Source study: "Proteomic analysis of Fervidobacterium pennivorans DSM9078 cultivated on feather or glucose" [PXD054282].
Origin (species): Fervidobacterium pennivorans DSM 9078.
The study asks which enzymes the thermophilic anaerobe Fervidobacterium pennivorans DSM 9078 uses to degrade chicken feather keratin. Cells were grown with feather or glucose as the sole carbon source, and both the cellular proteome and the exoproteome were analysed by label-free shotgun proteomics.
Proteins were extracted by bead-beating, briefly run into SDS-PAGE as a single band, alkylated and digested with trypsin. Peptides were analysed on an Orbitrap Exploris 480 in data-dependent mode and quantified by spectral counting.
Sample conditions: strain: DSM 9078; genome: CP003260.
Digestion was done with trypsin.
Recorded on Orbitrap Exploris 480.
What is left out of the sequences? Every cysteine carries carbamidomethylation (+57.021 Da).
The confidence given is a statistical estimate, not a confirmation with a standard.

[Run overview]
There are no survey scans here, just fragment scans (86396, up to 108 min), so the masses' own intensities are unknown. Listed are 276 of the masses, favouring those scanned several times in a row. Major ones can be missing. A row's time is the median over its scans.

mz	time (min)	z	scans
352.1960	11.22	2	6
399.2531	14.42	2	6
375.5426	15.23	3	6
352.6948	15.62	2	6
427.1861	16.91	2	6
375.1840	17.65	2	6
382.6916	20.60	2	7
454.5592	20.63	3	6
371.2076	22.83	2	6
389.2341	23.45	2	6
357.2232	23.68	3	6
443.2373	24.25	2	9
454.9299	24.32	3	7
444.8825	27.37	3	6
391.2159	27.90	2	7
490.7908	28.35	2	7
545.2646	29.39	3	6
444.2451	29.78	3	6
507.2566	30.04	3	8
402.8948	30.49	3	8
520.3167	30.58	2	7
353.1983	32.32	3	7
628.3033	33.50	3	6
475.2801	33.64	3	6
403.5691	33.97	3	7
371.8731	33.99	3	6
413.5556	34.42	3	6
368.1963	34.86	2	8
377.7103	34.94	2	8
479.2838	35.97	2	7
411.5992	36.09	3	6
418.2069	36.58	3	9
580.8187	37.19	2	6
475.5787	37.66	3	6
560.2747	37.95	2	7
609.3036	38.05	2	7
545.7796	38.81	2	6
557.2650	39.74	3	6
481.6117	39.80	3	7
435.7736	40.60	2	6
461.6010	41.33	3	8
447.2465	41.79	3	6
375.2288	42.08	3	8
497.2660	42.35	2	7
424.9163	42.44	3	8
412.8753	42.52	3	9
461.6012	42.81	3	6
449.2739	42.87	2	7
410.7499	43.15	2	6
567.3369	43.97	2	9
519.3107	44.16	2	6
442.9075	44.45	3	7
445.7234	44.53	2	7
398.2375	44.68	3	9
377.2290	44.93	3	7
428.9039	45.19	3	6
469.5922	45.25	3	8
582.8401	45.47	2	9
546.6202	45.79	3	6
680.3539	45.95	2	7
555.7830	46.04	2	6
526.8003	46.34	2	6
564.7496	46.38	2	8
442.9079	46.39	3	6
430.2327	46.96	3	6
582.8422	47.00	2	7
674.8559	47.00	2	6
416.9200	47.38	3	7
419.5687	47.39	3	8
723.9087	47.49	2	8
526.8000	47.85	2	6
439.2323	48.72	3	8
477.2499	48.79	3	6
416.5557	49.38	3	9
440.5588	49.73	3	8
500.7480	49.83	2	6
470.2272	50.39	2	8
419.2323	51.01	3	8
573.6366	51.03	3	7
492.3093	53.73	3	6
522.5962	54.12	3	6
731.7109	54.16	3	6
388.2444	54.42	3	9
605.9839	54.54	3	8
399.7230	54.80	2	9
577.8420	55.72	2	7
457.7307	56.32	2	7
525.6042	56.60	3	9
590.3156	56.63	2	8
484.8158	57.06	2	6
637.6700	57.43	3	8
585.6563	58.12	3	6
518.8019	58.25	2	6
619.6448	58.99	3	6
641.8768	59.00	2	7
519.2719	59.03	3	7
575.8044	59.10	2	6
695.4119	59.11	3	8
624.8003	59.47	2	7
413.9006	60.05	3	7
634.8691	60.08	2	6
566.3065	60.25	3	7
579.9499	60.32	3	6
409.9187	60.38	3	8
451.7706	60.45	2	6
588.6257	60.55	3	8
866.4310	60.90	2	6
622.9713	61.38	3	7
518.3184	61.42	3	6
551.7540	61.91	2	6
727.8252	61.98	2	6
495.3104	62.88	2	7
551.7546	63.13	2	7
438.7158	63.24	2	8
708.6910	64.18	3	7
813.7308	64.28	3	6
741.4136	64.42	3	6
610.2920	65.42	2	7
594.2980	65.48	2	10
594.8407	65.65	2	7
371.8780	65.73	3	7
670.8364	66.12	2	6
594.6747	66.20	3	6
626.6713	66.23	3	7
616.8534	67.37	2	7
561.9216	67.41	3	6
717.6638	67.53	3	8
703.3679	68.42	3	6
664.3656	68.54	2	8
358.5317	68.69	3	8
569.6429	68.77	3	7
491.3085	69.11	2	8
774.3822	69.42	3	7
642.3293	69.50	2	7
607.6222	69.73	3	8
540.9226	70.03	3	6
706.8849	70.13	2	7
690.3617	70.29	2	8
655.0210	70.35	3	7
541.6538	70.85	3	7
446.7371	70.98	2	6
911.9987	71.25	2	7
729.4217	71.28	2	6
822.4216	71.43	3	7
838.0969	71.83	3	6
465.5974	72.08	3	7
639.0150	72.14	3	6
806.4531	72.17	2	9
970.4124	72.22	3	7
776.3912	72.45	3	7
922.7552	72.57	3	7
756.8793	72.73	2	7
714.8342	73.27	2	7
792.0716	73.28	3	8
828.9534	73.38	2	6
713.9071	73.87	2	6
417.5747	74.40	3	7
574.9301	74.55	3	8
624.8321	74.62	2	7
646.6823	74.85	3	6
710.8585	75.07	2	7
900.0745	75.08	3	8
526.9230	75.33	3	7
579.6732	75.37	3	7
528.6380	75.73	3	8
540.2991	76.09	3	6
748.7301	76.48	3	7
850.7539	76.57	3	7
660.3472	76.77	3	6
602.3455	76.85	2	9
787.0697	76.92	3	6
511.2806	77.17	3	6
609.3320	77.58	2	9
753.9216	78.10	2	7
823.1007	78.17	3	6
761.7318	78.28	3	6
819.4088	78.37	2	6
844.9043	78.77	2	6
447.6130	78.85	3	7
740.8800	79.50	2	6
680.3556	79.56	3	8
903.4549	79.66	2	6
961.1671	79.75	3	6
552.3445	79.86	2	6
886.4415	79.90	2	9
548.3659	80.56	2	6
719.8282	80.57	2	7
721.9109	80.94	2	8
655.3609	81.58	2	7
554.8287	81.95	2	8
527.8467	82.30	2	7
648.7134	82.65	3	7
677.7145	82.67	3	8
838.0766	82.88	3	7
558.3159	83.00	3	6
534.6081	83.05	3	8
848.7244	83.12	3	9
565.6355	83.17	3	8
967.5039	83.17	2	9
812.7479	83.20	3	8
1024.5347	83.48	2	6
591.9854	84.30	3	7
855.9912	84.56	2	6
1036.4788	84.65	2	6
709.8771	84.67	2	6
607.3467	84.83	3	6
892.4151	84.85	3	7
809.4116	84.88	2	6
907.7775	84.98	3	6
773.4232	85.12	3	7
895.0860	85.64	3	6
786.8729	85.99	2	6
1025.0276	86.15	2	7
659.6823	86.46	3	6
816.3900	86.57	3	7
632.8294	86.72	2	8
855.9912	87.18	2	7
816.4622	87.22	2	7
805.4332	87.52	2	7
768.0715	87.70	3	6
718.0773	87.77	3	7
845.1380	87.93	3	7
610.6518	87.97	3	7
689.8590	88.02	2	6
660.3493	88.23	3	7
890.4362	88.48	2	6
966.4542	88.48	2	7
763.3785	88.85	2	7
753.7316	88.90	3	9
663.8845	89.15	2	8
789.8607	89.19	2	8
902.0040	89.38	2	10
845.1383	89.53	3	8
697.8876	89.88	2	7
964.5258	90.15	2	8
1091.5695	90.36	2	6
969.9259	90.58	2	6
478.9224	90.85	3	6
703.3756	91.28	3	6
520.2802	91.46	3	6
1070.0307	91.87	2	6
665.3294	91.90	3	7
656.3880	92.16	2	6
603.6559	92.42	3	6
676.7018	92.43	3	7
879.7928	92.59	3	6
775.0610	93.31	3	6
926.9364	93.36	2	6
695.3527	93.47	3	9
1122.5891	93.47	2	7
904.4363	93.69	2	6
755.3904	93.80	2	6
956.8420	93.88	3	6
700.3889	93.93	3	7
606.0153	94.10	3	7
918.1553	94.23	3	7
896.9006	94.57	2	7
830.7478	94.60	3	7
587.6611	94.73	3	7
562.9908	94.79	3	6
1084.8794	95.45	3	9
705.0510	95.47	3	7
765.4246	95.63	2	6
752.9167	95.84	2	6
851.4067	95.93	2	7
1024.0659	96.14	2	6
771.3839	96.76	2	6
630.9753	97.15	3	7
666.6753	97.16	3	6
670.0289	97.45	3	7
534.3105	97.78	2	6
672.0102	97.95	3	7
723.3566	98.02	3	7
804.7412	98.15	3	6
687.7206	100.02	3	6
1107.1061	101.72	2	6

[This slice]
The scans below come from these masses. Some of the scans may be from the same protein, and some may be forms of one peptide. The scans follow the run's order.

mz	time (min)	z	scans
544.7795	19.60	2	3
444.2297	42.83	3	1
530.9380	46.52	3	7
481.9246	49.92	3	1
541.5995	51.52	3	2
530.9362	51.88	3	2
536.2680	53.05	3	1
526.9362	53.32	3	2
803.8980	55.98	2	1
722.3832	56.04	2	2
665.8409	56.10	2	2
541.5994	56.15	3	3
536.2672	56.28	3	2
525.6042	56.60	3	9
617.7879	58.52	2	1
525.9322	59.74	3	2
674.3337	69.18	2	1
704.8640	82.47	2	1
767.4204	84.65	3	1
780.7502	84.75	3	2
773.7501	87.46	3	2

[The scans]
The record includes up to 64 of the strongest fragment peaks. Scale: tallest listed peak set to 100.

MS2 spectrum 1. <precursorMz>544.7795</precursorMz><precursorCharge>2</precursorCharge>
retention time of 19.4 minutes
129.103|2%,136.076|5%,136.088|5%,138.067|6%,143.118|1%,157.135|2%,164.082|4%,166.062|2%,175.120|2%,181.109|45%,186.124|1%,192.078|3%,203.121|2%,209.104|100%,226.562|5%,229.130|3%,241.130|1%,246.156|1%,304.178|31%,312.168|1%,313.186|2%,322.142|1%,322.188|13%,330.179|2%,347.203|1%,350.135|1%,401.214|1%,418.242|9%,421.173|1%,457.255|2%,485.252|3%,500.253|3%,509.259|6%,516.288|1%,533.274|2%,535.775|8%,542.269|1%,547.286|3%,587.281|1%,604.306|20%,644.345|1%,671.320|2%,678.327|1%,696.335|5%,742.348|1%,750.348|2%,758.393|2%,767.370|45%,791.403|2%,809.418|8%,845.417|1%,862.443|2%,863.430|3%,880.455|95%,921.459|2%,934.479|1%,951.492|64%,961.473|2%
Best hit: HALYGEATRA
Confidence: very high, 99%
Source protein: Serine-pyruvate aminotransferase/archaeal aspartate aminotransferase (Ferpe_0342, H9UAE0)
Peak assignments:
- 246.156: y2
- 347.203: y3
- 418.242: y4
- 547.286: y5
- 604.306: y6
- 767.370: y7
- 880.455: y8
- 951.492: y9
- 209.104: b2
- 322.188: b3
- 485.252: b4
- 542.269: b5
- 671.320: b6
- 742.348: b7
- 500.253: b9²⁺
- 229.130: y2-NH3
- 330.179: y3-NH3
- 401.214: y4-NH3
- 587.281: y6-NH3
- 750.348: y7-NH3
- 862.443: y8-H2O
- 863.430: y8-NH3
- 304.178: b3-H2O
- 181.109: a2
- 457.255: a4
- 535.775: precursor-H2O²⁺
- 350.135: internal-YGE
- 421.173: internal-YGEA
- 136.076: Y immonium

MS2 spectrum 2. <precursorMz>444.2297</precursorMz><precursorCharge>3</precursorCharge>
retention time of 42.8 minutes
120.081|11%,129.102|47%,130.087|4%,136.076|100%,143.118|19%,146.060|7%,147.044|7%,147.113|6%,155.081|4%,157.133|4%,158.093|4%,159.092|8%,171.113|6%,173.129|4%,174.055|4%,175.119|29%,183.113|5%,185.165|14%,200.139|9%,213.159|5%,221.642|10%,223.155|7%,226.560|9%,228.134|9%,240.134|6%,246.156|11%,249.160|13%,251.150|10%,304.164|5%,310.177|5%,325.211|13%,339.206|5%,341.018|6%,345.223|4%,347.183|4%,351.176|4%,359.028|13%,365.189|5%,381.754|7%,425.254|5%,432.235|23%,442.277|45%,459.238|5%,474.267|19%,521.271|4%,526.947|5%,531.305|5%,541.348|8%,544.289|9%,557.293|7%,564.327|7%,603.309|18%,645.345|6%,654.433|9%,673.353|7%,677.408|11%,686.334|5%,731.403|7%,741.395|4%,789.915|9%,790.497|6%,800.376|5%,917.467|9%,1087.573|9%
Best hit: KEEGIENVWAR
Confidence: very high, 99%
Source protein: Serine-pyruvate aminotransferase/archaeal aspartate aminotransferase (Ferpe_0342, H9UAE0)
Peak assignments:
- 175.119: y1
- 246.156: y2
- 432.235: y3
- 531.305: y4
- 645.345: y5
- 557.293: b5
- 686.334: b6
- 800.376: b7
- 158.093: y1-NH3
- 240.134: b2-H2O
- 159.092: W immonium

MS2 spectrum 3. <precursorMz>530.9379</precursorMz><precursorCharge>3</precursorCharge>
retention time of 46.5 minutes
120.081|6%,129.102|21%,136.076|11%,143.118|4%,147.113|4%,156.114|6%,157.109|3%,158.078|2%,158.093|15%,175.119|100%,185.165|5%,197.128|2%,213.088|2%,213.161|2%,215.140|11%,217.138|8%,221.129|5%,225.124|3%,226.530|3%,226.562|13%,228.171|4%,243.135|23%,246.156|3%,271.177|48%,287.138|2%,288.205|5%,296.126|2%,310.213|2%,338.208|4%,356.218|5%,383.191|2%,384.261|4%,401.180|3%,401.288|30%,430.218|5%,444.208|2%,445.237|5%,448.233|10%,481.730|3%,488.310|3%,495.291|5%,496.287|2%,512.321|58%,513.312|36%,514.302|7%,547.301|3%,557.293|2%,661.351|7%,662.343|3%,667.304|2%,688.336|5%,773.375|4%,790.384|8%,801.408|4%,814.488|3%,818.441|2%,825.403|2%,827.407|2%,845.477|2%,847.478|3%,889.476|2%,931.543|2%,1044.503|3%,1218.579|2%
Best hit: MLKEEGIENVW(ox)AR
Confidence: high, 90%
Source protein: Serine-pyruvate aminotransferase/archaeal aspartate aminotransferase (Ferpe_0342, H9UAE0)
Peak assignments:
- 175.119: y1
- 246.156: y2
- 448.233: y3
- 547.301: y4
- 661.351: y5
- 790.384: y6
- 1218.579: y10
- 688.336: b6
- 801.408: b7
- 1044.503: b9
- 157.109: y1-H2O
- 158.093: y1-NH3
- 430.218: y3-H2O
- 217.138: a2
- 444.208: internal-KEEG

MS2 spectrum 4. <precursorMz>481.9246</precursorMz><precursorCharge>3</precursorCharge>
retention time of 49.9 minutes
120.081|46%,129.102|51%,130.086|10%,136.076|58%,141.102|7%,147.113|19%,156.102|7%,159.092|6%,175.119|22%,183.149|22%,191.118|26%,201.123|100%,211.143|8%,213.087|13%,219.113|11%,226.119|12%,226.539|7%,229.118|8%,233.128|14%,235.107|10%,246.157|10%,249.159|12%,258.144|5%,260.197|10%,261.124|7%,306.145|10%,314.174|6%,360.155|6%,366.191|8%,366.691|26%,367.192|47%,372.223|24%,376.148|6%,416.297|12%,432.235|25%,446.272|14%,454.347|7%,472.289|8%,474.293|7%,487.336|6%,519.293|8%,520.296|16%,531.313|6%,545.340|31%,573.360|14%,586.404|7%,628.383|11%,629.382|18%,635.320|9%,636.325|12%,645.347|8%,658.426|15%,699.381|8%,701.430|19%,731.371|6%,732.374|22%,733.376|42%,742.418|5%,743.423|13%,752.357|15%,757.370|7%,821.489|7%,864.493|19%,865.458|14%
Compared with scan 2, the neutral mass is about 113.08 Da heavier. Recurring here: scan 2's y1, y2, y3 and y5.
Best hit: LKEEGIENVWAR
Confidence: moderate, 75%
Source protein: Serine-pyruvate aminotransferase/archaeal aspartate aminotransferase (Ferpe_0342, H9UAE0), if the peptide is right
Peak assignments:
- 175.119: y1
- 246.157: y2
- 432.235: y3
- 645.347: y5
- 635.320: b11²⁺
- 757.370: y6-NH3
- 159.092: W immonium

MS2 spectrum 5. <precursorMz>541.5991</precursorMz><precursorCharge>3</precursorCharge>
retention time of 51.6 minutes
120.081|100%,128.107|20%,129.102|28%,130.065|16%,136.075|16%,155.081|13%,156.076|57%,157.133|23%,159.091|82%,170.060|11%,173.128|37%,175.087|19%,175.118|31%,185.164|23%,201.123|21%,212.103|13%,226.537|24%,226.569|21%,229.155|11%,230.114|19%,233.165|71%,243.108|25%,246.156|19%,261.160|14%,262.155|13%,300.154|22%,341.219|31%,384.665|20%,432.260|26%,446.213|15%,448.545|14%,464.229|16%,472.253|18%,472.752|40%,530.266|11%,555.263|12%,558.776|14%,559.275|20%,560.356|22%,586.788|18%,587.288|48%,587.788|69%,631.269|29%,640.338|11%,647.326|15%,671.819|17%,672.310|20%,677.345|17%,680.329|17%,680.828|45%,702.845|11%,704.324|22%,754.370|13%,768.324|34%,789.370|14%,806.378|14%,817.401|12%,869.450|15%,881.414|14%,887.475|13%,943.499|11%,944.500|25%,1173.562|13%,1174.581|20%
Best hit: M(ox)LKEEGIENVW(diox)AR
Confidence: low, 40%
Source protein: Serine-pyruvate aminotransferase/archaeal aspartate aminotransferase (Ferpe_0342, H9UAE0), if the peptide is right
Peak assignments:
- 175.118: y1
- 246.156: y2
- 464.229: y3
- 677.345: y5
- 806.378: y6
- 704.324: b6
- 817.401: b7
- 446.213: y3-H2O
- 680.329: b11-H2O²⁺
- 159.091: W immonium

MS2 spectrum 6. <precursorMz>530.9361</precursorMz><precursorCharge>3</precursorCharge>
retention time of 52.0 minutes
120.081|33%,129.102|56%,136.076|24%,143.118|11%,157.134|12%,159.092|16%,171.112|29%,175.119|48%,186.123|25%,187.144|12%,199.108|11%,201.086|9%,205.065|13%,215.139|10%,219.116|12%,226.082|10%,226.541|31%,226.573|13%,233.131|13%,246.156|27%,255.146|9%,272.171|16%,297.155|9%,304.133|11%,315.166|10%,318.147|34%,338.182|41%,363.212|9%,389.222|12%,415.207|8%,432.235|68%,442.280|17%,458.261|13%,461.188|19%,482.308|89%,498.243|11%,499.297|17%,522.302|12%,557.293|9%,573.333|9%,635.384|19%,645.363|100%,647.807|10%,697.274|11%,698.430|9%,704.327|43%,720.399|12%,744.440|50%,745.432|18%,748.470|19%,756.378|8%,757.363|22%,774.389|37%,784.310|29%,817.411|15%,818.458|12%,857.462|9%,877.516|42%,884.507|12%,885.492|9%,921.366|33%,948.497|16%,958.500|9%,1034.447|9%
Relative to scan 2, this peptide measures about 260.12 Da heavier. The peaks in common include that scan's y1, y2 and y3. Shifted by that mass: that scan's b5 to 817.411 (b7 here).
Best hit: M(ox)LKEEGIENVWAR
Confidence: very high, 99%
Source protein: Serine-pyruvate aminotransferase/archaeal aspartate aminotransferase (Ferpe_0342, H9UAE0)
Peak assignments:
- 175.119: y1
- 246.156: y2
- 432.235: y3
- 774.389: y6
- 389.222: b3
- 704.327: b6
- 817.411: b7
- 415.207: y3-NH3
- 756.378: y6-H2O
- 757.363: y6-NH3
- 233.131: a2
- 159.092: W immonium
Likely also present: TPTLFIHSDEDYR/3 at m/z 531.92, with b2 199.108, y2 338.182, y5 697.274, y6 784.310, y7 921.366, y8 1034.447

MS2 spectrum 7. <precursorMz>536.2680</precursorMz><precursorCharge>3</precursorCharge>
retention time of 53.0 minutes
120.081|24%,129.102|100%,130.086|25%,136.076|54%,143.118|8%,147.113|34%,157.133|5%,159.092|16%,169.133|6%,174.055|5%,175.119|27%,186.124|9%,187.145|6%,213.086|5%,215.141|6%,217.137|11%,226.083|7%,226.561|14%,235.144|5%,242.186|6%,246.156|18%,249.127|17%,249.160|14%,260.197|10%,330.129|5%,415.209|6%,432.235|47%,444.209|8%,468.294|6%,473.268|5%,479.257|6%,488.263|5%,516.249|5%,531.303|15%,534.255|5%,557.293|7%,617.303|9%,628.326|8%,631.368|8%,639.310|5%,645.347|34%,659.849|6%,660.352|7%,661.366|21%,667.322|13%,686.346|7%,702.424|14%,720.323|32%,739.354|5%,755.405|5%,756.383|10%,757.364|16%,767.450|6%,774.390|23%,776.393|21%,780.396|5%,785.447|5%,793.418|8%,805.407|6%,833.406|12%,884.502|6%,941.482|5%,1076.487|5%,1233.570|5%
Compared with scan 6, the neutral mass is about 16.00 Da heavier. Shared peaks include that scan's y1, y2, y3 and y6. Moved by the same mass: that scan's b6 to 720.323, b7 to 833.406.
Best hit: M(diox)LKEEGIENVWAR
Confidence: high, 85%
Source protein: Serine-pyruvate aminotransferase/archaeal aspartate aminotransferase (Ferpe_0342, H9UAE0)
Peak assignments:
- 175.119: y1
- 246.156: y2
- 432.235: y3
- 531.303: y4
- 645.347: y5
- 774.390: y6
- 534.255: b4
- 720.323: b6
- 833.406: b7
- 1076.487: b9
- 415.209: y3-NH3
- 628.326: y5-NH3
- 756.383: y6-H2O
- 757.364: y6-NH3
- 516.249: b4-H2O
- 249.127: a2
- 805.407: a7
- 444.209: internal-KEEG
- 159.092: W immonium

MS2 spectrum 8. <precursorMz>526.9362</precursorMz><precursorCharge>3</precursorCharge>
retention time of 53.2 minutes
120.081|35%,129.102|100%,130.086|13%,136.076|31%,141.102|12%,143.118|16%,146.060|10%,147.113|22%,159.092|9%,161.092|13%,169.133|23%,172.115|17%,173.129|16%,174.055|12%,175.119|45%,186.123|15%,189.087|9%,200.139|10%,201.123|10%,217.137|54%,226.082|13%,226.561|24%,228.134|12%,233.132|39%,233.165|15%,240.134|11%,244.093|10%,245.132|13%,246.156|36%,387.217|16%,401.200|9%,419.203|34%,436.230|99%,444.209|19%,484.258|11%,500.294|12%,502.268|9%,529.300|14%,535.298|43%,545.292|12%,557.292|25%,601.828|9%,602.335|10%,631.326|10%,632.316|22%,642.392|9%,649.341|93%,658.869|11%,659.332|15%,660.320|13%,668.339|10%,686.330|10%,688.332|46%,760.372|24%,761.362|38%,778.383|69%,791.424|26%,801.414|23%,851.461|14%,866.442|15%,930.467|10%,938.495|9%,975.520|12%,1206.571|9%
Compared with scan 3, this peptide measures about 12.01 Da lighter. Shared peaks include that scan's b6, b7, y1 and y2. Moved by the same mass: that scan's y3 to 436.230, y4 to 535.298, y5 to 649.341, y6 to 778.383, y10 to 1206.571.
Best hit: MLKEEGIENVW(kyn)AR
Confidence: high, 90%
Source protein: Serine-pyruvate aminotransferase/archaeal aspartate aminotransferase (Ferpe_0342, H9UAE0)
Peak assignments:
- 175.119: y1
- 246.156: y2
- 436.230: y3
- 535.298: y4
- 649.341: y5
- 778.383: y6
- 1206.571: y10
- 245.132: b2
- 502.268: b4
- 688.332: b6
- 801.414: b7
- 930.467: b8
- 419.203: y3-NH3
- 632.316: y5-NH3
- 760.372: y6-H2O
- 761.362: y6-NH3
- 484.258: b4-H2O
- 217.137: a2
- 226.082: internal-EN-H2O
- 244.093: internal-EN
- 444.209: internal-KEEG
- 159.092: W immonium

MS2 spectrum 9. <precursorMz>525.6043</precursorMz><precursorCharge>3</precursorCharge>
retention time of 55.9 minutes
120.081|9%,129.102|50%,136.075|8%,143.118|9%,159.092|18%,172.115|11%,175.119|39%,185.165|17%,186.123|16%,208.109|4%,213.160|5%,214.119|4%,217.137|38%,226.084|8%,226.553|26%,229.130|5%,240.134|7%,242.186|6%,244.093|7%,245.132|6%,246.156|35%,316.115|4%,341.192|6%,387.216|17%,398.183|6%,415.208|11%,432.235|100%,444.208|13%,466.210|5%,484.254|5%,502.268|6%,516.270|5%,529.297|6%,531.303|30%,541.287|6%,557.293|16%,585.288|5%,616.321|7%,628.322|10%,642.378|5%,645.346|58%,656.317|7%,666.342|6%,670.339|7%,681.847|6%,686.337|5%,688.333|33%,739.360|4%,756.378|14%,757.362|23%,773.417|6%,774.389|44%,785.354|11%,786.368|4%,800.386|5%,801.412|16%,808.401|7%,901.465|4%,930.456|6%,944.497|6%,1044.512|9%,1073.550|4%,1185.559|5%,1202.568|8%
Against scan 8, the neutral mass is about 4.00 Da lighter. Shared peaks include that scan's b2, b4, b6, b7, b8, y1 and y2. Shifted by that mass: scan 8's y3 to 432.235, y4 to 531.303, y5 to 645.346, y6 to 774.389, y10 to 1202.568.
Best hit: MLKEEGIENVWAR
Confidence: very high, 99%
Source protein: Serine-pyruvate aminotransferase/archaeal aspartate aminotransferase (Ferpe_0342, H9UAE0)
Peak assignments:
- 175.119: y1
- 246.156: y2
- 432.235: y3
- 531.303: y4
- 645.346: y5
- 774.389: y6
- 944.497: y8
- 1073.550: y9
- 1202.568: y10
- 245.132: b2
- 502.268: b4
- 688.333: b6
- 801.412: b7
- 930.456: b8
- 1044.512: b9
- 229.130: y2-NH3
- 415.208: y3-NH3
- 208.109: y3-NH3²⁺
- 628.322: y5-NH3
- 756.378: y6-H2O
- 757.362: y6-NH3
- 1185.559: y10-NH3
- 484.254: b4-H2O
- 656.317: b11-H2O²⁺
- 217.137: a2
- 773.417: a7
- 186.123: internal-NV-CO
- 214.119: internal-NV
- 226.084: internal-EN-H2O
- 242.186: internal-LK
- 244.093: internal-EN
- 316.115: internal-EEG
- 444.208: internal-KEEG
- 159.092: W immonium

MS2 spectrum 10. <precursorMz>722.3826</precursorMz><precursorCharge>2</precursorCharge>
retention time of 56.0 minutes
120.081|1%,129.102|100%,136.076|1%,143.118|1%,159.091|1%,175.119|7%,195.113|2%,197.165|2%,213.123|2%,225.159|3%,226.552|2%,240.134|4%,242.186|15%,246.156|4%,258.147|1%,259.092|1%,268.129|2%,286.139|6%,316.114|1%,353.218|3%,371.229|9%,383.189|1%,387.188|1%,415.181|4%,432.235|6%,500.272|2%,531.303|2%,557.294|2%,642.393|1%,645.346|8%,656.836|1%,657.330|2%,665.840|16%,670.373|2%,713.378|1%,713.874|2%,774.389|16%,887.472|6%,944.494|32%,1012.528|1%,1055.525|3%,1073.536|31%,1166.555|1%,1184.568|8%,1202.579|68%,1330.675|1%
Relative to scan 2, this peptide measures about 113.08 Da heavier. Shared peaks include scan 2's y1, y2, y3, y4 and y5. Moved by the same mass: that scan's b5 to 670.373 (b6 here).
Best hit: LKEEGIENVWAR
Confidence: very high, 99%
Source protein: Serine-pyruvate aminotransferase/archaeal aspartate aminotransferase (Ferpe_0342, H9UAE0)
Peak assignments:
- 175.119: y1
- 246.156: y2
- 432.235: y3
- 531.303: y4
- 645.346: y5
- 774.389: y6
- 887.472: y7
- 944.494: y8
- 1073.536: y9
- 1202.579: y10
- 1330.675: y11
- 665.840: y11²⁺
- 242.186: b2
- 371.229: b3
- 500.272: b4
- 557.294: b5
- 670.373: b6
- 1012.528: b9
- 1055.525: y9-H2O
- 1184.568: y10-H2O
- 656.836: y11-H2O²⁺
- 657.330: y11-NH3²⁺
- 225.159: b2-NH3
- 353.218: b3-H2O
- 713.378: precursor-H2O²⁺
- 713.874: precursor-NH3²⁺
- 240.134: internal-KE-H2O
- 258.147: internal-KE
- 259.092: internal-EE
- 316.114: internal-EEG
- 387.188: internal-KEE
- 159.091: W immonium

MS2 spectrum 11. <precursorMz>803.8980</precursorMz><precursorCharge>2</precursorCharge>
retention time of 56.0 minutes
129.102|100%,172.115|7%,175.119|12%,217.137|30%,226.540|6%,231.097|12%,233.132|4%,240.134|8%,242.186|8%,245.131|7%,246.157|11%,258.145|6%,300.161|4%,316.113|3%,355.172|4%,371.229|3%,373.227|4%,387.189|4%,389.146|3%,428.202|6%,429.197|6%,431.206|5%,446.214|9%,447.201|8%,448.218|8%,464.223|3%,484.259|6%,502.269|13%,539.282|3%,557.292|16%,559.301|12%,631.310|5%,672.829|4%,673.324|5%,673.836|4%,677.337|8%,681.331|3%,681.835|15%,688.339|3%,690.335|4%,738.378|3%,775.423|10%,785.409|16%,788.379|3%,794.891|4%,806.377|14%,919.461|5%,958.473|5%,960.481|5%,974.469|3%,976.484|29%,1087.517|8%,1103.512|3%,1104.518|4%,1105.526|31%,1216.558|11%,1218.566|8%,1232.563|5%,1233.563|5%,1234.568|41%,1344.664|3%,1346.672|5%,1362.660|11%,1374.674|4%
Compared with scan 9, the neutral mass is about 31.99 Da heavier. Recurring here: that scan's b2, b4, b6, y1 and y2. Shifted by that mass: that scan's y3 to 464.223, y5 to 677.337, y6 to 806.377, y8 to 976.484, y9 to 1105.526.
Best hit: MLKEEGIENVW(diox)AR
Confidence: high, 90%
Source protein: Serine-pyruvate aminotransferase/archaeal aspartate aminotransferase (Ferpe_0342, H9UAE0)
Peak assignments:
- 175.119: y1
- 246.157: y2
- 464.223: y3
- 677.337: y5
- 806.377: y6
- 919.461: y7
- 976.484: y8
- 1105.526: y9
- 1234.568: y10
- 1362.660: y11
- 681.835: y11²⁺
- 738.378: y12²⁺
- 245.131: b2
- 373.227: b3
- 502.269: b4
- 631.310: b5
- 688.339: b6
- 446.214: y3-H2O
- 447.201: y3-NH3
- 958.473: y8-H2O
- 1087.517: y9-H2O
- 1216.558: y10-H2O
- 1344.664: y11-H2O
- 672.829: y11-H2O²⁺
- 673.324: y11-NH3²⁺
- 484.259: b4-H2O
- 217.137: a2
- 794.891: precursor-H2O²⁺
- 240.134: internal-KE-H2O
- 242.186: internal-LK
- 258.145: internal-KE
- 316.113: internal-EEG
- 371.229: internal-LKE
- 387.189: internal-KEE
- 429.197: internal-EEGI

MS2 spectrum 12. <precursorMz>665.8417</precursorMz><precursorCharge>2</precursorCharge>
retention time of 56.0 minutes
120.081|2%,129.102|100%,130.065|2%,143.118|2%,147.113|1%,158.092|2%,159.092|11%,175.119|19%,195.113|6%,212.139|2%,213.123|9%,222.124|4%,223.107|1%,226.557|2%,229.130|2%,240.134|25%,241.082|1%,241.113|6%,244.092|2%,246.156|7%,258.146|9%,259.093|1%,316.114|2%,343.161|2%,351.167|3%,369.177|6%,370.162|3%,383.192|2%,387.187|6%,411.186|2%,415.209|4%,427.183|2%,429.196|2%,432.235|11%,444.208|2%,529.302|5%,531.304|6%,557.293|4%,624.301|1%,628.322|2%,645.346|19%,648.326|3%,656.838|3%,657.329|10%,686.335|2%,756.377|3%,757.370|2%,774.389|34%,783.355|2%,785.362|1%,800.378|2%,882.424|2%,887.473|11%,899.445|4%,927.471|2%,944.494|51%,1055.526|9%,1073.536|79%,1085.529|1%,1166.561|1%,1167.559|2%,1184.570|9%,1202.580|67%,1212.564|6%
The same neutral mass as scan 2, in a different charge state, but 13 min later. Shared peaks include that scan's b5, b6, b7, y1, y2, y3, y4 and y5.
Best hit: KEEGIENVWAR
Confidence: very high, 99%
Source protein: Serine-pyruvate aminotransferase/archaeal aspartate aminotransferase (Ferpe_0342, H9UAE0)
Peak assignments:
- 175.119: y1
- 246.156: y2
- 432.235: y3
- 531.304: y4
- 645.346: y5
- 774.389: y6
- 887.473: y7
- 944.494: y8
- 1073.536: y9
- 1202.580: y10
- 258.146: b2
- 387.187: b3
- 444.208: b4
- 557.293: b5
- 686.335: b6
- 800.378: b7
- 899.445: b8
- 1085.529: b9
- 158.092: y1-NH3
- 229.130: y2-NH3
- 415.209: y3-NH3
- 628.322: y5-NH3
- 756.377: y6-H2O
- 757.370: y6-NH3
- 927.471: y8-NH3
- 1055.526: y9-H2O
- 1184.570: y10-H2O
- 240.134: b2-H2O
- 369.177: b3-H2O
- 370.162: b3-NH3
- 427.183: b4-NH3
- 783.355: b7-NH3
- 882.424: b8-NH3
- 656.838: precursor-H2O²⁺
- 657.329: precursor-NH3²⁺
- 241.082: internal-EE-H2O
- 244.092: internal-EN
- 259.093: internal-EE
- 316.114: internal-EEG
- 343.161: internal-ENV
- 429.196: internal-EEGI
- 159.092: W immonium

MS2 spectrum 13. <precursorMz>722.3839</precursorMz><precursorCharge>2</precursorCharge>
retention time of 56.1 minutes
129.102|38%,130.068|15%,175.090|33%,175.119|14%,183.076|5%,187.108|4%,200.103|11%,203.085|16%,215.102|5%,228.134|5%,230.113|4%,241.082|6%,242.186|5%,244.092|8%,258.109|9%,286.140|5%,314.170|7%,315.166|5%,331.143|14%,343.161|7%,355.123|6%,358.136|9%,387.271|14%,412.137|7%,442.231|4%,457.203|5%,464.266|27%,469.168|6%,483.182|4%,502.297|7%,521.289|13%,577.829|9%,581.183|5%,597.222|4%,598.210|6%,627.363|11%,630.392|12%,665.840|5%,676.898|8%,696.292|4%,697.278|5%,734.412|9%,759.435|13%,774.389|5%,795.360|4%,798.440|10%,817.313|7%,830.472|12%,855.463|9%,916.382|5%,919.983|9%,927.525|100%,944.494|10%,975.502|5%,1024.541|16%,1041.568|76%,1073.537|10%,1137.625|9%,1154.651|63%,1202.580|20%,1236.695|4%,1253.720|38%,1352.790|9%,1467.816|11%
The same precursor as scan 10 and at about the same time. The peaks in common include scan 10's b2, y1, y6, y8, y9, y10 and y11²⁺.
Best hit: LKEEGIENVWAR
Confidence: high, 90%
Source protein: Serine-pyruvate aminotransferase/archaeal aspartate aminotransferase (Ferpe_0342, H9UAE0)
Peak assignments:
- 175.119: y1
- 774.389: y6
- 944.494: y8
- 1073.537: y9
- 1202.580: y10
- 665.840: y11²⁺
- 242.186: b2

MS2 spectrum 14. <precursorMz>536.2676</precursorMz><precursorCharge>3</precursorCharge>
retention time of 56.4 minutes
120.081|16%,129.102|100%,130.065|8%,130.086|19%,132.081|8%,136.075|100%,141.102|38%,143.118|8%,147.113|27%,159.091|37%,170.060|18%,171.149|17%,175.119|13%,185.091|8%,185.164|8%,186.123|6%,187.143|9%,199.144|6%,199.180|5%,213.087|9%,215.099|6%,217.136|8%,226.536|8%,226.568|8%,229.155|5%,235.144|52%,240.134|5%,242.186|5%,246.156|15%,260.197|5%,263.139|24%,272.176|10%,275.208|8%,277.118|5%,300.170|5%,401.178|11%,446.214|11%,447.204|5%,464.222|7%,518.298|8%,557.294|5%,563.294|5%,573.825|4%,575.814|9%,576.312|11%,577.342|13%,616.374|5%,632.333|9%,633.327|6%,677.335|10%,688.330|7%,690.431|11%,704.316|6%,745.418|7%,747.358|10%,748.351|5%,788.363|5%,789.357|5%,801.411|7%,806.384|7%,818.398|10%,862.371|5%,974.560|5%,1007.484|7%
Same neutral mass as scan 11, at another charge and at about the same time. Recurring here: scan 11's b6, y1, y2, y3, y5 and y6.
Best hit: MLKEEGIENVW(diox)AR
Confidence: moderate, 75%
Source protein: Serine-pyruvate aminotransferase/archaeal aspartate aminotransferase (Ferpe_0342, H9UAE0), if the peptide is right
Peak assignments:
- 175.119: y1
- 246.156: y2
- 464.222: y3
- 563.294: y4
- 677.335: y5
- 806.384: y6
- 688.330: b6
- 801.411: b7
- 446.214: y3-H2O
- 447.204: y3-NH3
- 788.363: y6-H2O
- 789.357: y6-NH3
- 217.136: a2
- 159.091: W immonium

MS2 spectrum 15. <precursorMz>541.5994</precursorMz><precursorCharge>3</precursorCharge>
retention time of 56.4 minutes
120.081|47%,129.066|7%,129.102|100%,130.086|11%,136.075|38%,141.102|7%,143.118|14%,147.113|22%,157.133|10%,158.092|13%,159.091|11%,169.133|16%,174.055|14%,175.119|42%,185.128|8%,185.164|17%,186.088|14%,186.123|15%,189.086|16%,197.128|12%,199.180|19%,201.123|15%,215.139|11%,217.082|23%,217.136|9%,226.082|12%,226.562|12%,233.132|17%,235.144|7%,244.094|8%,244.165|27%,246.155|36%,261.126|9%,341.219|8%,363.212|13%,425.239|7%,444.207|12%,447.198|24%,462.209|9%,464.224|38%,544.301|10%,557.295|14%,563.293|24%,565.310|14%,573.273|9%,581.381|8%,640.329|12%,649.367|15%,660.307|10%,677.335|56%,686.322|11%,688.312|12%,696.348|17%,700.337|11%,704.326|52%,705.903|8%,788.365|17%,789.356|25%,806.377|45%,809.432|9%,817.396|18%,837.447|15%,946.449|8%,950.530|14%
Against scan 11, this peptide measures about 15.99 Da heavier. Shared peaks include that scan's y1, y2, y3, y5 and y6. Moved by the same mass: scan 11's b2 to 261.126, b6 to 704.326.
Best hit: M(ox)LKEEGIENVW(diox)AR
Confidence: high, 90%
Source protein: Serine-pyruvate aminotransferase/archaeal aspartate aminotransferase (Ferpe_0342, H9UAE0)
Peak assignments:
- 175.119: y1
- 246.155: y2
- 464.224: y3
- 563.293: y4
- 677.335: y5
- 806.377: y6
- 261.126: b2
- 704.326: b6
- 946.449: b8
- 158.092: y1-NH3
- 447.198: y3-NH3
- 660.307: y5-NH3
- 788.365: y6-H2O
- 789.356: y6-NH3
- 197.128: b2-CH4SO
- 640.329: b6-CH4SO
- 686.322: b6-H2O
- 233.132: a2
- 444.207: internal-KEEG
- 159.091: W immonium

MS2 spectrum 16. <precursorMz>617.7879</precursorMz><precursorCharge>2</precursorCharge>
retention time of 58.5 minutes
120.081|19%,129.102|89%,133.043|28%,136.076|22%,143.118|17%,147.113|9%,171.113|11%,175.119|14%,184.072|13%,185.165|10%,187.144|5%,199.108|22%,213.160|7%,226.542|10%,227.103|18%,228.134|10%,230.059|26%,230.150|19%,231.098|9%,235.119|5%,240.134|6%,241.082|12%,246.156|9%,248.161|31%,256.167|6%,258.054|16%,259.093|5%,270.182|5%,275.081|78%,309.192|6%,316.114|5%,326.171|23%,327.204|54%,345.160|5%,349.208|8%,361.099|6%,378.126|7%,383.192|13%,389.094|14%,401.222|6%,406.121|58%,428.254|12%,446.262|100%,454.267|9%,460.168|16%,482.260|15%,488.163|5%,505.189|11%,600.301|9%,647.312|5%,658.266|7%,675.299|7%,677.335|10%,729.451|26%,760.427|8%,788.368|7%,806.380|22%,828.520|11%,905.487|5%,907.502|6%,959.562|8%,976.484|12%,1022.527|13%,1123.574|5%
Best hit: EEGIENVW(diox)AR
Confidence: low, 40%
Source protein: Serine-pyruvate aminotransferase/archaeal aspartate aminotransferase (Ferpe_0342, H9UAE0), if the peptide is right
Peak assignments:
- 175.119: y1
- 246.156: y2
- 677.335: y5
- 806.380: y6
- 976.484: y8
- 259.093: b2
- 316.114: b3
- 788.368: y6-H2O
- 241.082: b2-H2O
- 231.098: a2

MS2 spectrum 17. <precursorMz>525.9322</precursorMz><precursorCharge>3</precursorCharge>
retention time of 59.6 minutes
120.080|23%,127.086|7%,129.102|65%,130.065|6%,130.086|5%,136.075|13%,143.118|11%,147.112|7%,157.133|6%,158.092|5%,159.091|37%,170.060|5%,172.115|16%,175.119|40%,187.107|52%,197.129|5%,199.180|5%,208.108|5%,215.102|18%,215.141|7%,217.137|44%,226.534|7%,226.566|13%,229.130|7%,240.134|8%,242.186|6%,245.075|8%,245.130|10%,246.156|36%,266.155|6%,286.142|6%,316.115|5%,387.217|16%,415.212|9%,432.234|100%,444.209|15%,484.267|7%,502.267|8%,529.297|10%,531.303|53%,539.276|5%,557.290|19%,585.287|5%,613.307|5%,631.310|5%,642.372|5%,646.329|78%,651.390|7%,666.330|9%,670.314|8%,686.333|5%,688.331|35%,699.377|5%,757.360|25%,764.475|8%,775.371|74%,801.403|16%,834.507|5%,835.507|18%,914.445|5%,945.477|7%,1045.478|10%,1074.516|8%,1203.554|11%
Against scan 9, the neutral mass is about 0.98 Da heavier. The peaks in common include scan 9's b2, b4, b6, y1, y2, y3 and y4. Moved by the same mass: scan 9's b9 to 1045.478, y5 to 646.329, y6 to 775.371, y8 to 945.477, y9 to 1074.516.
Best hit: MLKEEGIEN(deam)VWAR
Confidence: very high, 99%
Source protein: Serine-pyruvate aminotransferase/archaeal aspartate aminotransferase (Ferpe_0342, H9UAE0)
Peak assignments:
- 175.119: y1
- 246.156: y2
- 432.234: y3
- 531.303: y4
- 266.155: y4²⁺
- 646.329: y5
- 775.371: y6
- 945.477: y8
- 1074.516: y9
- 1203.554: y10
- 666.330: y11²⁺
- 245.130: b2
- 502.267: b4
- 631.310: b5
- 688.331: b6
- 1045.478: b9
- 158.092: y1-NH3
- 229.130: y2-NH3
- 415.212: y3-NH3
- 208.108: y3-NH3²⁺
- 757.360: y6-H2O
- 670.314: b6-H2O
- 217.137: a2
- 187.107: internal-N(deam)V-CO
- 215.102: internal-N(deam)V
- 242.186: internal-LK
- 245.075: internal-EN(deam)
- 316.115: internal-EEG
- 444.209: internal-KEEG
- 159.091: W immonium

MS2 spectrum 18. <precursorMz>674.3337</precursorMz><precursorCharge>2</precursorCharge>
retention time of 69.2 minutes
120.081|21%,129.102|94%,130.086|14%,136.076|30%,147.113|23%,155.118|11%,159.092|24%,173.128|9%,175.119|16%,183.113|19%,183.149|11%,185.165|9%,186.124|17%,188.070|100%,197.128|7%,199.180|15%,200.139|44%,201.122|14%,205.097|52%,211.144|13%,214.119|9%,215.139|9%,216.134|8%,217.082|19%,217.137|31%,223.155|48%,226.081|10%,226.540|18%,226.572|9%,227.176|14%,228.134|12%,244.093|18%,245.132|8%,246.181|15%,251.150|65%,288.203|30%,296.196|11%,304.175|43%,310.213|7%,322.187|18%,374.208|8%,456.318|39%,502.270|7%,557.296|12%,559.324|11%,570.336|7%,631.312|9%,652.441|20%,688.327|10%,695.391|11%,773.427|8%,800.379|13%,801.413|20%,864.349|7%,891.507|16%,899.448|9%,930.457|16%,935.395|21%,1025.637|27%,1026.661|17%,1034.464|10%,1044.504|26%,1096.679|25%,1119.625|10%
Compared with scan 9, this peptide measures about 227.14 Da lighter. Shared peaks include scan 9's b2, b4, b6, b7, b8 and b9. Moved by the same mass: scan 9's y3 to 205.097 (y1 here).
Best hit: MLKEEGIENVW
Confidence: high, 95%
Source protein: Serine-pyruvate aminotransferase/archaeal aspartate aminotransferase (Ferpe_0342, H9UAE0)
Peak assignments:
- 205.097: y1
- 245.132: b2
- 502.270: b4
- 631.312: b5
- 688.327: b6
- 801.413: b7
- 930.457: b8
- 1044.504: b9
- 217.137: a2
- 773.427: a7
- 159.092: W immonium

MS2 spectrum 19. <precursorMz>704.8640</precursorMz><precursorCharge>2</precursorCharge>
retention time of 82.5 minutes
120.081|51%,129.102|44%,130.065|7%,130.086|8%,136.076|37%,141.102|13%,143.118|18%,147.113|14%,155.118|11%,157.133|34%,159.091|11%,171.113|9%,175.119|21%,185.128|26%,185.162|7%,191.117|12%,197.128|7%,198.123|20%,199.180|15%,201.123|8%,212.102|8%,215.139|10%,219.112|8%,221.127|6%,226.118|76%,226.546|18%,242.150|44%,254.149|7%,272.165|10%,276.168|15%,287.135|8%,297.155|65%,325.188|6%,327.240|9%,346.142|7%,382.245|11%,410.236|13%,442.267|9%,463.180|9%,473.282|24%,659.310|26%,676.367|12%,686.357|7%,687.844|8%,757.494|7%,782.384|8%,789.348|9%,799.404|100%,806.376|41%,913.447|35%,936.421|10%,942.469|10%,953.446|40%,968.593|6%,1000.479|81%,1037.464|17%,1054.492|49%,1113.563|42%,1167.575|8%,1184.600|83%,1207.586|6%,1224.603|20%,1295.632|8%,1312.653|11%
Best hit: ALGLTFFSERPGN
Confidence: very high, 99%
Source protein: Serine-pyruvate aminotransferase/archaeal aspartate aminotransferase (Ferpe_0342, H9UAE0)
Peak assignments:
- 287.135: y3
- 659.310: y6
- 806.376: y7
- 953.446: y8
- 1054.492: y9
- 1167.575: y10
- 1224.603: y11
- 185.128: b2
- 242.150: b3
- 789.348: y7-NH3
- 936.421: y8-NH3
- 1037.464: y9-NH3
- 157.133: a2
- 120.081: F immonium

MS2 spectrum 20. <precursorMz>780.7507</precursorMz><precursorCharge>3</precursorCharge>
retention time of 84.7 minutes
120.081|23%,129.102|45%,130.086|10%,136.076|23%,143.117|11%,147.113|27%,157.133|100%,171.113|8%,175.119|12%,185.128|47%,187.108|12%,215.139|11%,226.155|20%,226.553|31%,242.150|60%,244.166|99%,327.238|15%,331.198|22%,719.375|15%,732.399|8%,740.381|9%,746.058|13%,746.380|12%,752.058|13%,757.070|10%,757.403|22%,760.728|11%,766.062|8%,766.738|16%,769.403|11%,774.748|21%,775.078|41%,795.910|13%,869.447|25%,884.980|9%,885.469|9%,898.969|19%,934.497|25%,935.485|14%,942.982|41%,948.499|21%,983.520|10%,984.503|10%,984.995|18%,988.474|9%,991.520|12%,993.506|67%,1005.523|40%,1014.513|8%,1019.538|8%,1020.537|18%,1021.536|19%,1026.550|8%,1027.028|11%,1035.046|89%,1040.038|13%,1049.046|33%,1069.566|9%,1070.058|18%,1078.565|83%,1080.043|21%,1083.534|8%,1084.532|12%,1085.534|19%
Best hit: ALGLTFFSERPGNVLTAVNSPK with a sodium ion in place of a proton (+21.982 Da) (unlocalised)
Confidence: high, 90%
Source protein: Serine-pyruvate aminotransferase/archaeal aspartate aminotransferase (Ferpe_0342, H9UAE0)
Peak assignments:
- 147.113: y1
- 244.166: y2
- 331.198: y3
- 795.910: y15²⁺
- 869.447: y16²⁺
- 942.982: y17²⁺
- 993.506: y18²⁺
- 1078.565: y20²⁺
- 719.375: y20³⁺
- 757.070: y21³⁺
- 185.128: b2
- 242.150: b3
- 988.474: b9
- 898.969: b17²⁺
- 948.499: b18²⁺
- 1005.523: b19²⁺
- 1049.046: b20²⁺
- 129.102: y1-H2O
- 130.086: y1-NH3
- 226.155: y2-H2O
- 984.503: y18-H2O²⁺
- 984.995: y18-NH3²⁺
- 1040.038: b20-H2O²⁺
- 157.133: a2
- 774.748: precursor-H2O³⁺
- 775.078: precursor-NH3³⁺
- 143.117: internal-LG-CO
- 171.113: internal-LG
- 215.139: internal-LT
- 120.081: F immonium
- 757.403: y21³⁺ M+1

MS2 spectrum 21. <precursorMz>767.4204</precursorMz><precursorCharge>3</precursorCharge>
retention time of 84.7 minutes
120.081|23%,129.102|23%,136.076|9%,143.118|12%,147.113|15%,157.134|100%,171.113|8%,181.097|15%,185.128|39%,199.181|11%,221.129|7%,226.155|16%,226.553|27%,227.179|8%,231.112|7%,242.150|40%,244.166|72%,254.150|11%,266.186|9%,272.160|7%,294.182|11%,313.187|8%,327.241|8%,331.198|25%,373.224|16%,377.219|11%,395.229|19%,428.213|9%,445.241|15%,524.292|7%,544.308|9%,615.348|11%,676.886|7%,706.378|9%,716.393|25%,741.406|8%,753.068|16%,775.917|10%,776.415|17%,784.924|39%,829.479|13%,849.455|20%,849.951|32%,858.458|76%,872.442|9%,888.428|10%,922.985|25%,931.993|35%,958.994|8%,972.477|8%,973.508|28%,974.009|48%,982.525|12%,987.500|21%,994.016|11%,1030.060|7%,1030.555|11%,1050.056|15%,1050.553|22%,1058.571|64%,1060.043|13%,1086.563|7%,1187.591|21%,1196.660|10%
Compared with scan 20, the neutral mass is about 39.99 Da lighter. The peaks in common include scan 20's b2, b3, y1, y2 and y3. Moved by the same mass, divided by the ion's charge: that scan's y18²⁺ to 973.508, y20²⁺ to 1058.571.
Best hit: ALGLT(-h2o)FFSERPGNVLTAVNSPK
Confidence: moderate, 75%
Alternative assignments: ALGLTFFS(-h2o)ERPGNVLTAVNSPK - very low, 10%
Source protein: Serine-pyruvate aminotransferase/archaeal aspartate aminotransferase (Ferpe_0342, H9UAE0)
Peak assignments for the first candidate:
- 147.113: y1
- 244.166: y2
- 331.198: y3
- 445.241: y4
- 544.308: y5
- 615.348: y6
- 716.393: y7
- 829.479: y8
- 1196.660: y12
- 676.886: y13²⁺
- 741.406: y14²⁺
- 784.924: y15²⁺
- 858.458: y16²⁺
- 931.993: y17²⁺
- 973.508: y18²⁺
- 1030.060: y19²⁺
- 1058.571: y20²⁺
- 185.128: b2
- 242.150: b3
- 129.102: y1-H2O
- 226.155: y2-H2O
- 313.187: y3-H2O
- 428.213: y4-NH3
- 775.917: y15-H2O²⁺
- 776.415: y15-NH3²⁺
- 849.455: y16-H2O²⁺
- 849.951: y16-NH3²⁺
- 922.985: y17-H2O²⁺
- 1050.056: y20-NH3²⁺
- 157.134: a2
- 143.118: internal-LG-CO
- 171.113: internal-LG
- 231.112: internal-T(-h2o)F
- 254.150: internal-GLT(-h2o)
- 272.160: internal-TAV
- 120.081: F immonium
- 974.009: y18²⁺ M+1
- 1030.555: y19²⁺ M+1
- 1050.553: y20-NH3²⁺ M+1

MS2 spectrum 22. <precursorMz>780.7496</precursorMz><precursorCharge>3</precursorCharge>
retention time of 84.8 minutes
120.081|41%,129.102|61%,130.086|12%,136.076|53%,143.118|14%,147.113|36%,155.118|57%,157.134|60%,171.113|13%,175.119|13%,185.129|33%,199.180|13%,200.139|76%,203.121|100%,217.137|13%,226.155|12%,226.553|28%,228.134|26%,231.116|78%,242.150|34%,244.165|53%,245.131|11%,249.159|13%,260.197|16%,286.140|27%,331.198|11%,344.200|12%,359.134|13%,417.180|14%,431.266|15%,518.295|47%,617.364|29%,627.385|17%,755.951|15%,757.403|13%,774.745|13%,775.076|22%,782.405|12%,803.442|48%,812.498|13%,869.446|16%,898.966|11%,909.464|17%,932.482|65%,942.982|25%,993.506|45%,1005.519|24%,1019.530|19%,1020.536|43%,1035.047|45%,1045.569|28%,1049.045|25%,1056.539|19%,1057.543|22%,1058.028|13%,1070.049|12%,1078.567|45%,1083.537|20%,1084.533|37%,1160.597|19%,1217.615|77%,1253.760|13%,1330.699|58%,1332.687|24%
Best hit: ALGLTFFSERPGNVLTAVNSPK and a sodium ion in place of a proton (+21.982 Da), position not fixed by the fragments
Confidence: low, 40%
Source protein: Serine-pyruvate aminotransferase/archaeal aspartate aminotransferase (Ferpe_0342, H9UAE0), if the peptide is right
Peak assignments:
- 147.113: y1
- 244.165: y2
- 331.198: y3
- 869.446: y16²⁺
- 942.982: y17²⁺
- 993.506: y18²⁺
- 1078.567: y20²⁺
- 185.129: b2
- 242.150: b3
- 898.966: b17²⁺
- 1005.519: b19²⁺
- 1049.045: b20²⁺
- 129.102: y1-H2O
- 130.086: y1-NH3
- 226.155: y2-H2O
- 1070.049: y20-NH3²⁺
- 157.134: a2
- 774.745: precursor-H2O³⁺
- 775.076: precursor-NH3³⁺
- 120.081: F immonium

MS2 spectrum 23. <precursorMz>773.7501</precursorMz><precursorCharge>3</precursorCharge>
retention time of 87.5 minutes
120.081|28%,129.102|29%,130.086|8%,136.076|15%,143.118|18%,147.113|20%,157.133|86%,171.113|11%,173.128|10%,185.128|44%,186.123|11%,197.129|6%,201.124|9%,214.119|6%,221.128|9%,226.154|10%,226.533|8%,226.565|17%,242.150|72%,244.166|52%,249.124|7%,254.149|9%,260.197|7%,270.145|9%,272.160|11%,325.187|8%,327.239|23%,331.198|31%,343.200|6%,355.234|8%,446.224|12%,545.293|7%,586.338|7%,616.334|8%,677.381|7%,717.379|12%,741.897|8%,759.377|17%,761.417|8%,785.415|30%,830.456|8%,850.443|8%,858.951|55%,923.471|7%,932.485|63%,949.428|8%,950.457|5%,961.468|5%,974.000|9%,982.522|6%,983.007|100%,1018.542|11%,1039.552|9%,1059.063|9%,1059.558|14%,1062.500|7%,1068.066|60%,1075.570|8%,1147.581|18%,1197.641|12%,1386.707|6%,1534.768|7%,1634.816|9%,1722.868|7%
Compared with scan 20, this peptide measures about 21.00 Da lighter. Recurring here: that scan's b2, b3, y1, y2 and y3. Moved by the same mass, divided by the ion's charge: that scan's y15²⁺ to 785.415, y16²⁺ to 858.951, y17²⁺ to 932.485, y18²⁺ to 983.007, y20²⁺ to 1068.066.
Best hit: ALGLTFFSERPGNVLTAVN(deam)SPK
Confidence: very high, 99%
Source protein: Serine-pyruvate aminotransferase/archaeal aspartate aminotransferase (Ferpe_0342, H9UAE0)
Peak assignments:
- 147.113: y1
- 244.166: y2
- 331.198: y3
- 446.224: y4
- 545.293: y5
- 616.334: y6
- 717.379: y7
- 830.456: y8
- 1197.641: y12
- 677.381: y13²⁺
- 741.897: y14²⁺
- 785.415: y15²⁺
- 858.951: y16²⁺
- 932.485: y17²⁺
- 983.007: y18²⁺
- 1039.552: y19²⁺
- 1068.066: y20²⁺
- 185.128: b2
- 242.150: b3
- 355.234: b4
- 129.102: y1-H2O
- 130.086: y1-NH3
- 226.154: y2-H2O
- 850.443: y16-NH3²⁺
- 923.471: y17-H2O²⁺
- 974.000: y18-H2O²⁺
- 1059.063: y20-H2O²⁺
- 157.133: a2
- 327.239: a4
- 143.118: internal-LG-CO
- 171.113: internal-LG
- 186.123: internal-NV-CO
- 214.119: internal-NV
- 221.128: internal-TF-CO
- 249.124: internal-TF
- 254.149: internal-GLT-H2O
- 272.160: internal-GLT
- 120.081: F immonium
- 1059.558: y20-H2O²⁺ M+1

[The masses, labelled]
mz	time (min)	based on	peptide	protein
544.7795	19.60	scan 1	HALYGEATRA	Serine-pyruvate aminotransferase/archaeal aspartate aminotransferase (H9UAE0)
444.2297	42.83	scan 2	KEEGIENVWAR	Serine-pyruvate aminotransferase/archaeal aspartate aminotransferase (H9UAE0)
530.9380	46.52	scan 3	MLKEEGIENVW(ox)AR	Serine-pyruvate aminotransferase/archaeal aspartate aminotransferase (H9UAE0)
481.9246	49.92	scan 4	LKEEGIENVWAR (uncertain)	Serine-pyruvate aminotransferase/archaeal aspartate aminotransferase (H9UAE0), if the peptide is right
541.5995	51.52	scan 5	M(ox)LKEEGIENVW(diox)AR (only a guess)	Serine-pyruvate aminotransferase/archaeal aspartate aminotransferase (H9UAE0), if the peptide is right
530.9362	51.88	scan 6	M(ox)LKEEGIENVWAR	Serine-pyruvate aminotransferase/archaeal aspartate aminotransferase (H9UAE0)
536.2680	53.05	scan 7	M(diox)LKEEGIENVWAR	Serine-pyruvate aminotransferase/archaeal aspartate aminotransferase (H9UAE0)
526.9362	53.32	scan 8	MLKEEGIENVW(kyn)AR	Serine-pyruvate aminotransferase/archaeal aspartate aminotransferase (H9UAE0)
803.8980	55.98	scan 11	MLKEEGIENVW(diox)AR	Serine-pyruvate aminotransferase/archaeal aspartate aminotransferase (H9UAE0)
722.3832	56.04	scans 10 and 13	LKEEGIENVWAR	Serine-pyruvate aminotransferase/archaeal aspartate aminotransferase (H9UAE0)
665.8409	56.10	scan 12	KEEGIENVWAR	Serine-pyruvate aminotransferase/archaeal aspartate aminotransferase (H9UAE0)
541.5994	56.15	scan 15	M(ox)LKEEGIENVW(diox)AR	Serine-pyruvate aminotransferase/archaeal aspartate aminotransferase (H9UAE0)
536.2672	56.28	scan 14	MLKEEGIENVW(diox)AR (uncertain)	Serine-pyruvate aminotransferase/archaeal aspartate aminotransferase (H9UAE0), if the peptide is right
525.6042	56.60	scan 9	MLKEEGIENVWAR	Serine-pyruvate aminotransferase/archaeal aspartate aminotransferase (H9UAE0)
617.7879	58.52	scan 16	EEGIENVW(diox)AR (only a guess)	Serine-pyruvate aminotransferase/archaeal aspartate aminotransferase (H9UAE0), if the peptide is right
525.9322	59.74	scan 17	MLKEEGIEN(deam)VWAR	Serine-pyruvate aminotransferase/archaeal aspartate aminotransferase (H9UAE0)
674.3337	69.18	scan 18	MLKEEGIENVW	Serine-pyruvate aminotransferase/archaeal aspartate aminotransferase (H9UAE0)
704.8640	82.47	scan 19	ALGLTFFSERPGN	Serine-pyruvate aminotransferase/archaeal aspartate aminotransferase (H9UAE0)
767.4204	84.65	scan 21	ALGLT(-h2o)FFSERPGNVLTAVNSPK (site uncertain)	Serine-pyruvate aminotransferase/archaeal aspartate aminotransferase (H9UAE0)
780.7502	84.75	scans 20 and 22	ALGLTFFSERPGNVLTAVNSPK and a sodium ion in place of a proton (+21.982 Da), position not fixed by the fragments	Serine-pyruvate aminotransferase/archaeal aspartate aminotransferase (H9UAE0)
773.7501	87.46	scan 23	ALGLTFFSERPGNVLTAVN(deam)SPK	Serine-pyruvate aminotransferase/archaeal aspartate aminotransferase (H9UAE0)

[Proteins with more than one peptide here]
- Scans 1, 2, 3, 6, 7, 8, 9, 10, 11, 12, 13, 15, 17, 18, 19, 20, 21 and 23: 7 peptides of Serine-pyruvate aminotransferase/archaeal aspartate aminotransferase (Ferpe_0342, H9UAE0). These scans cover residues 252-274 and 278-299 of its 380 residues. Scans 4, 5, 14, 16 and 22 may belong here too.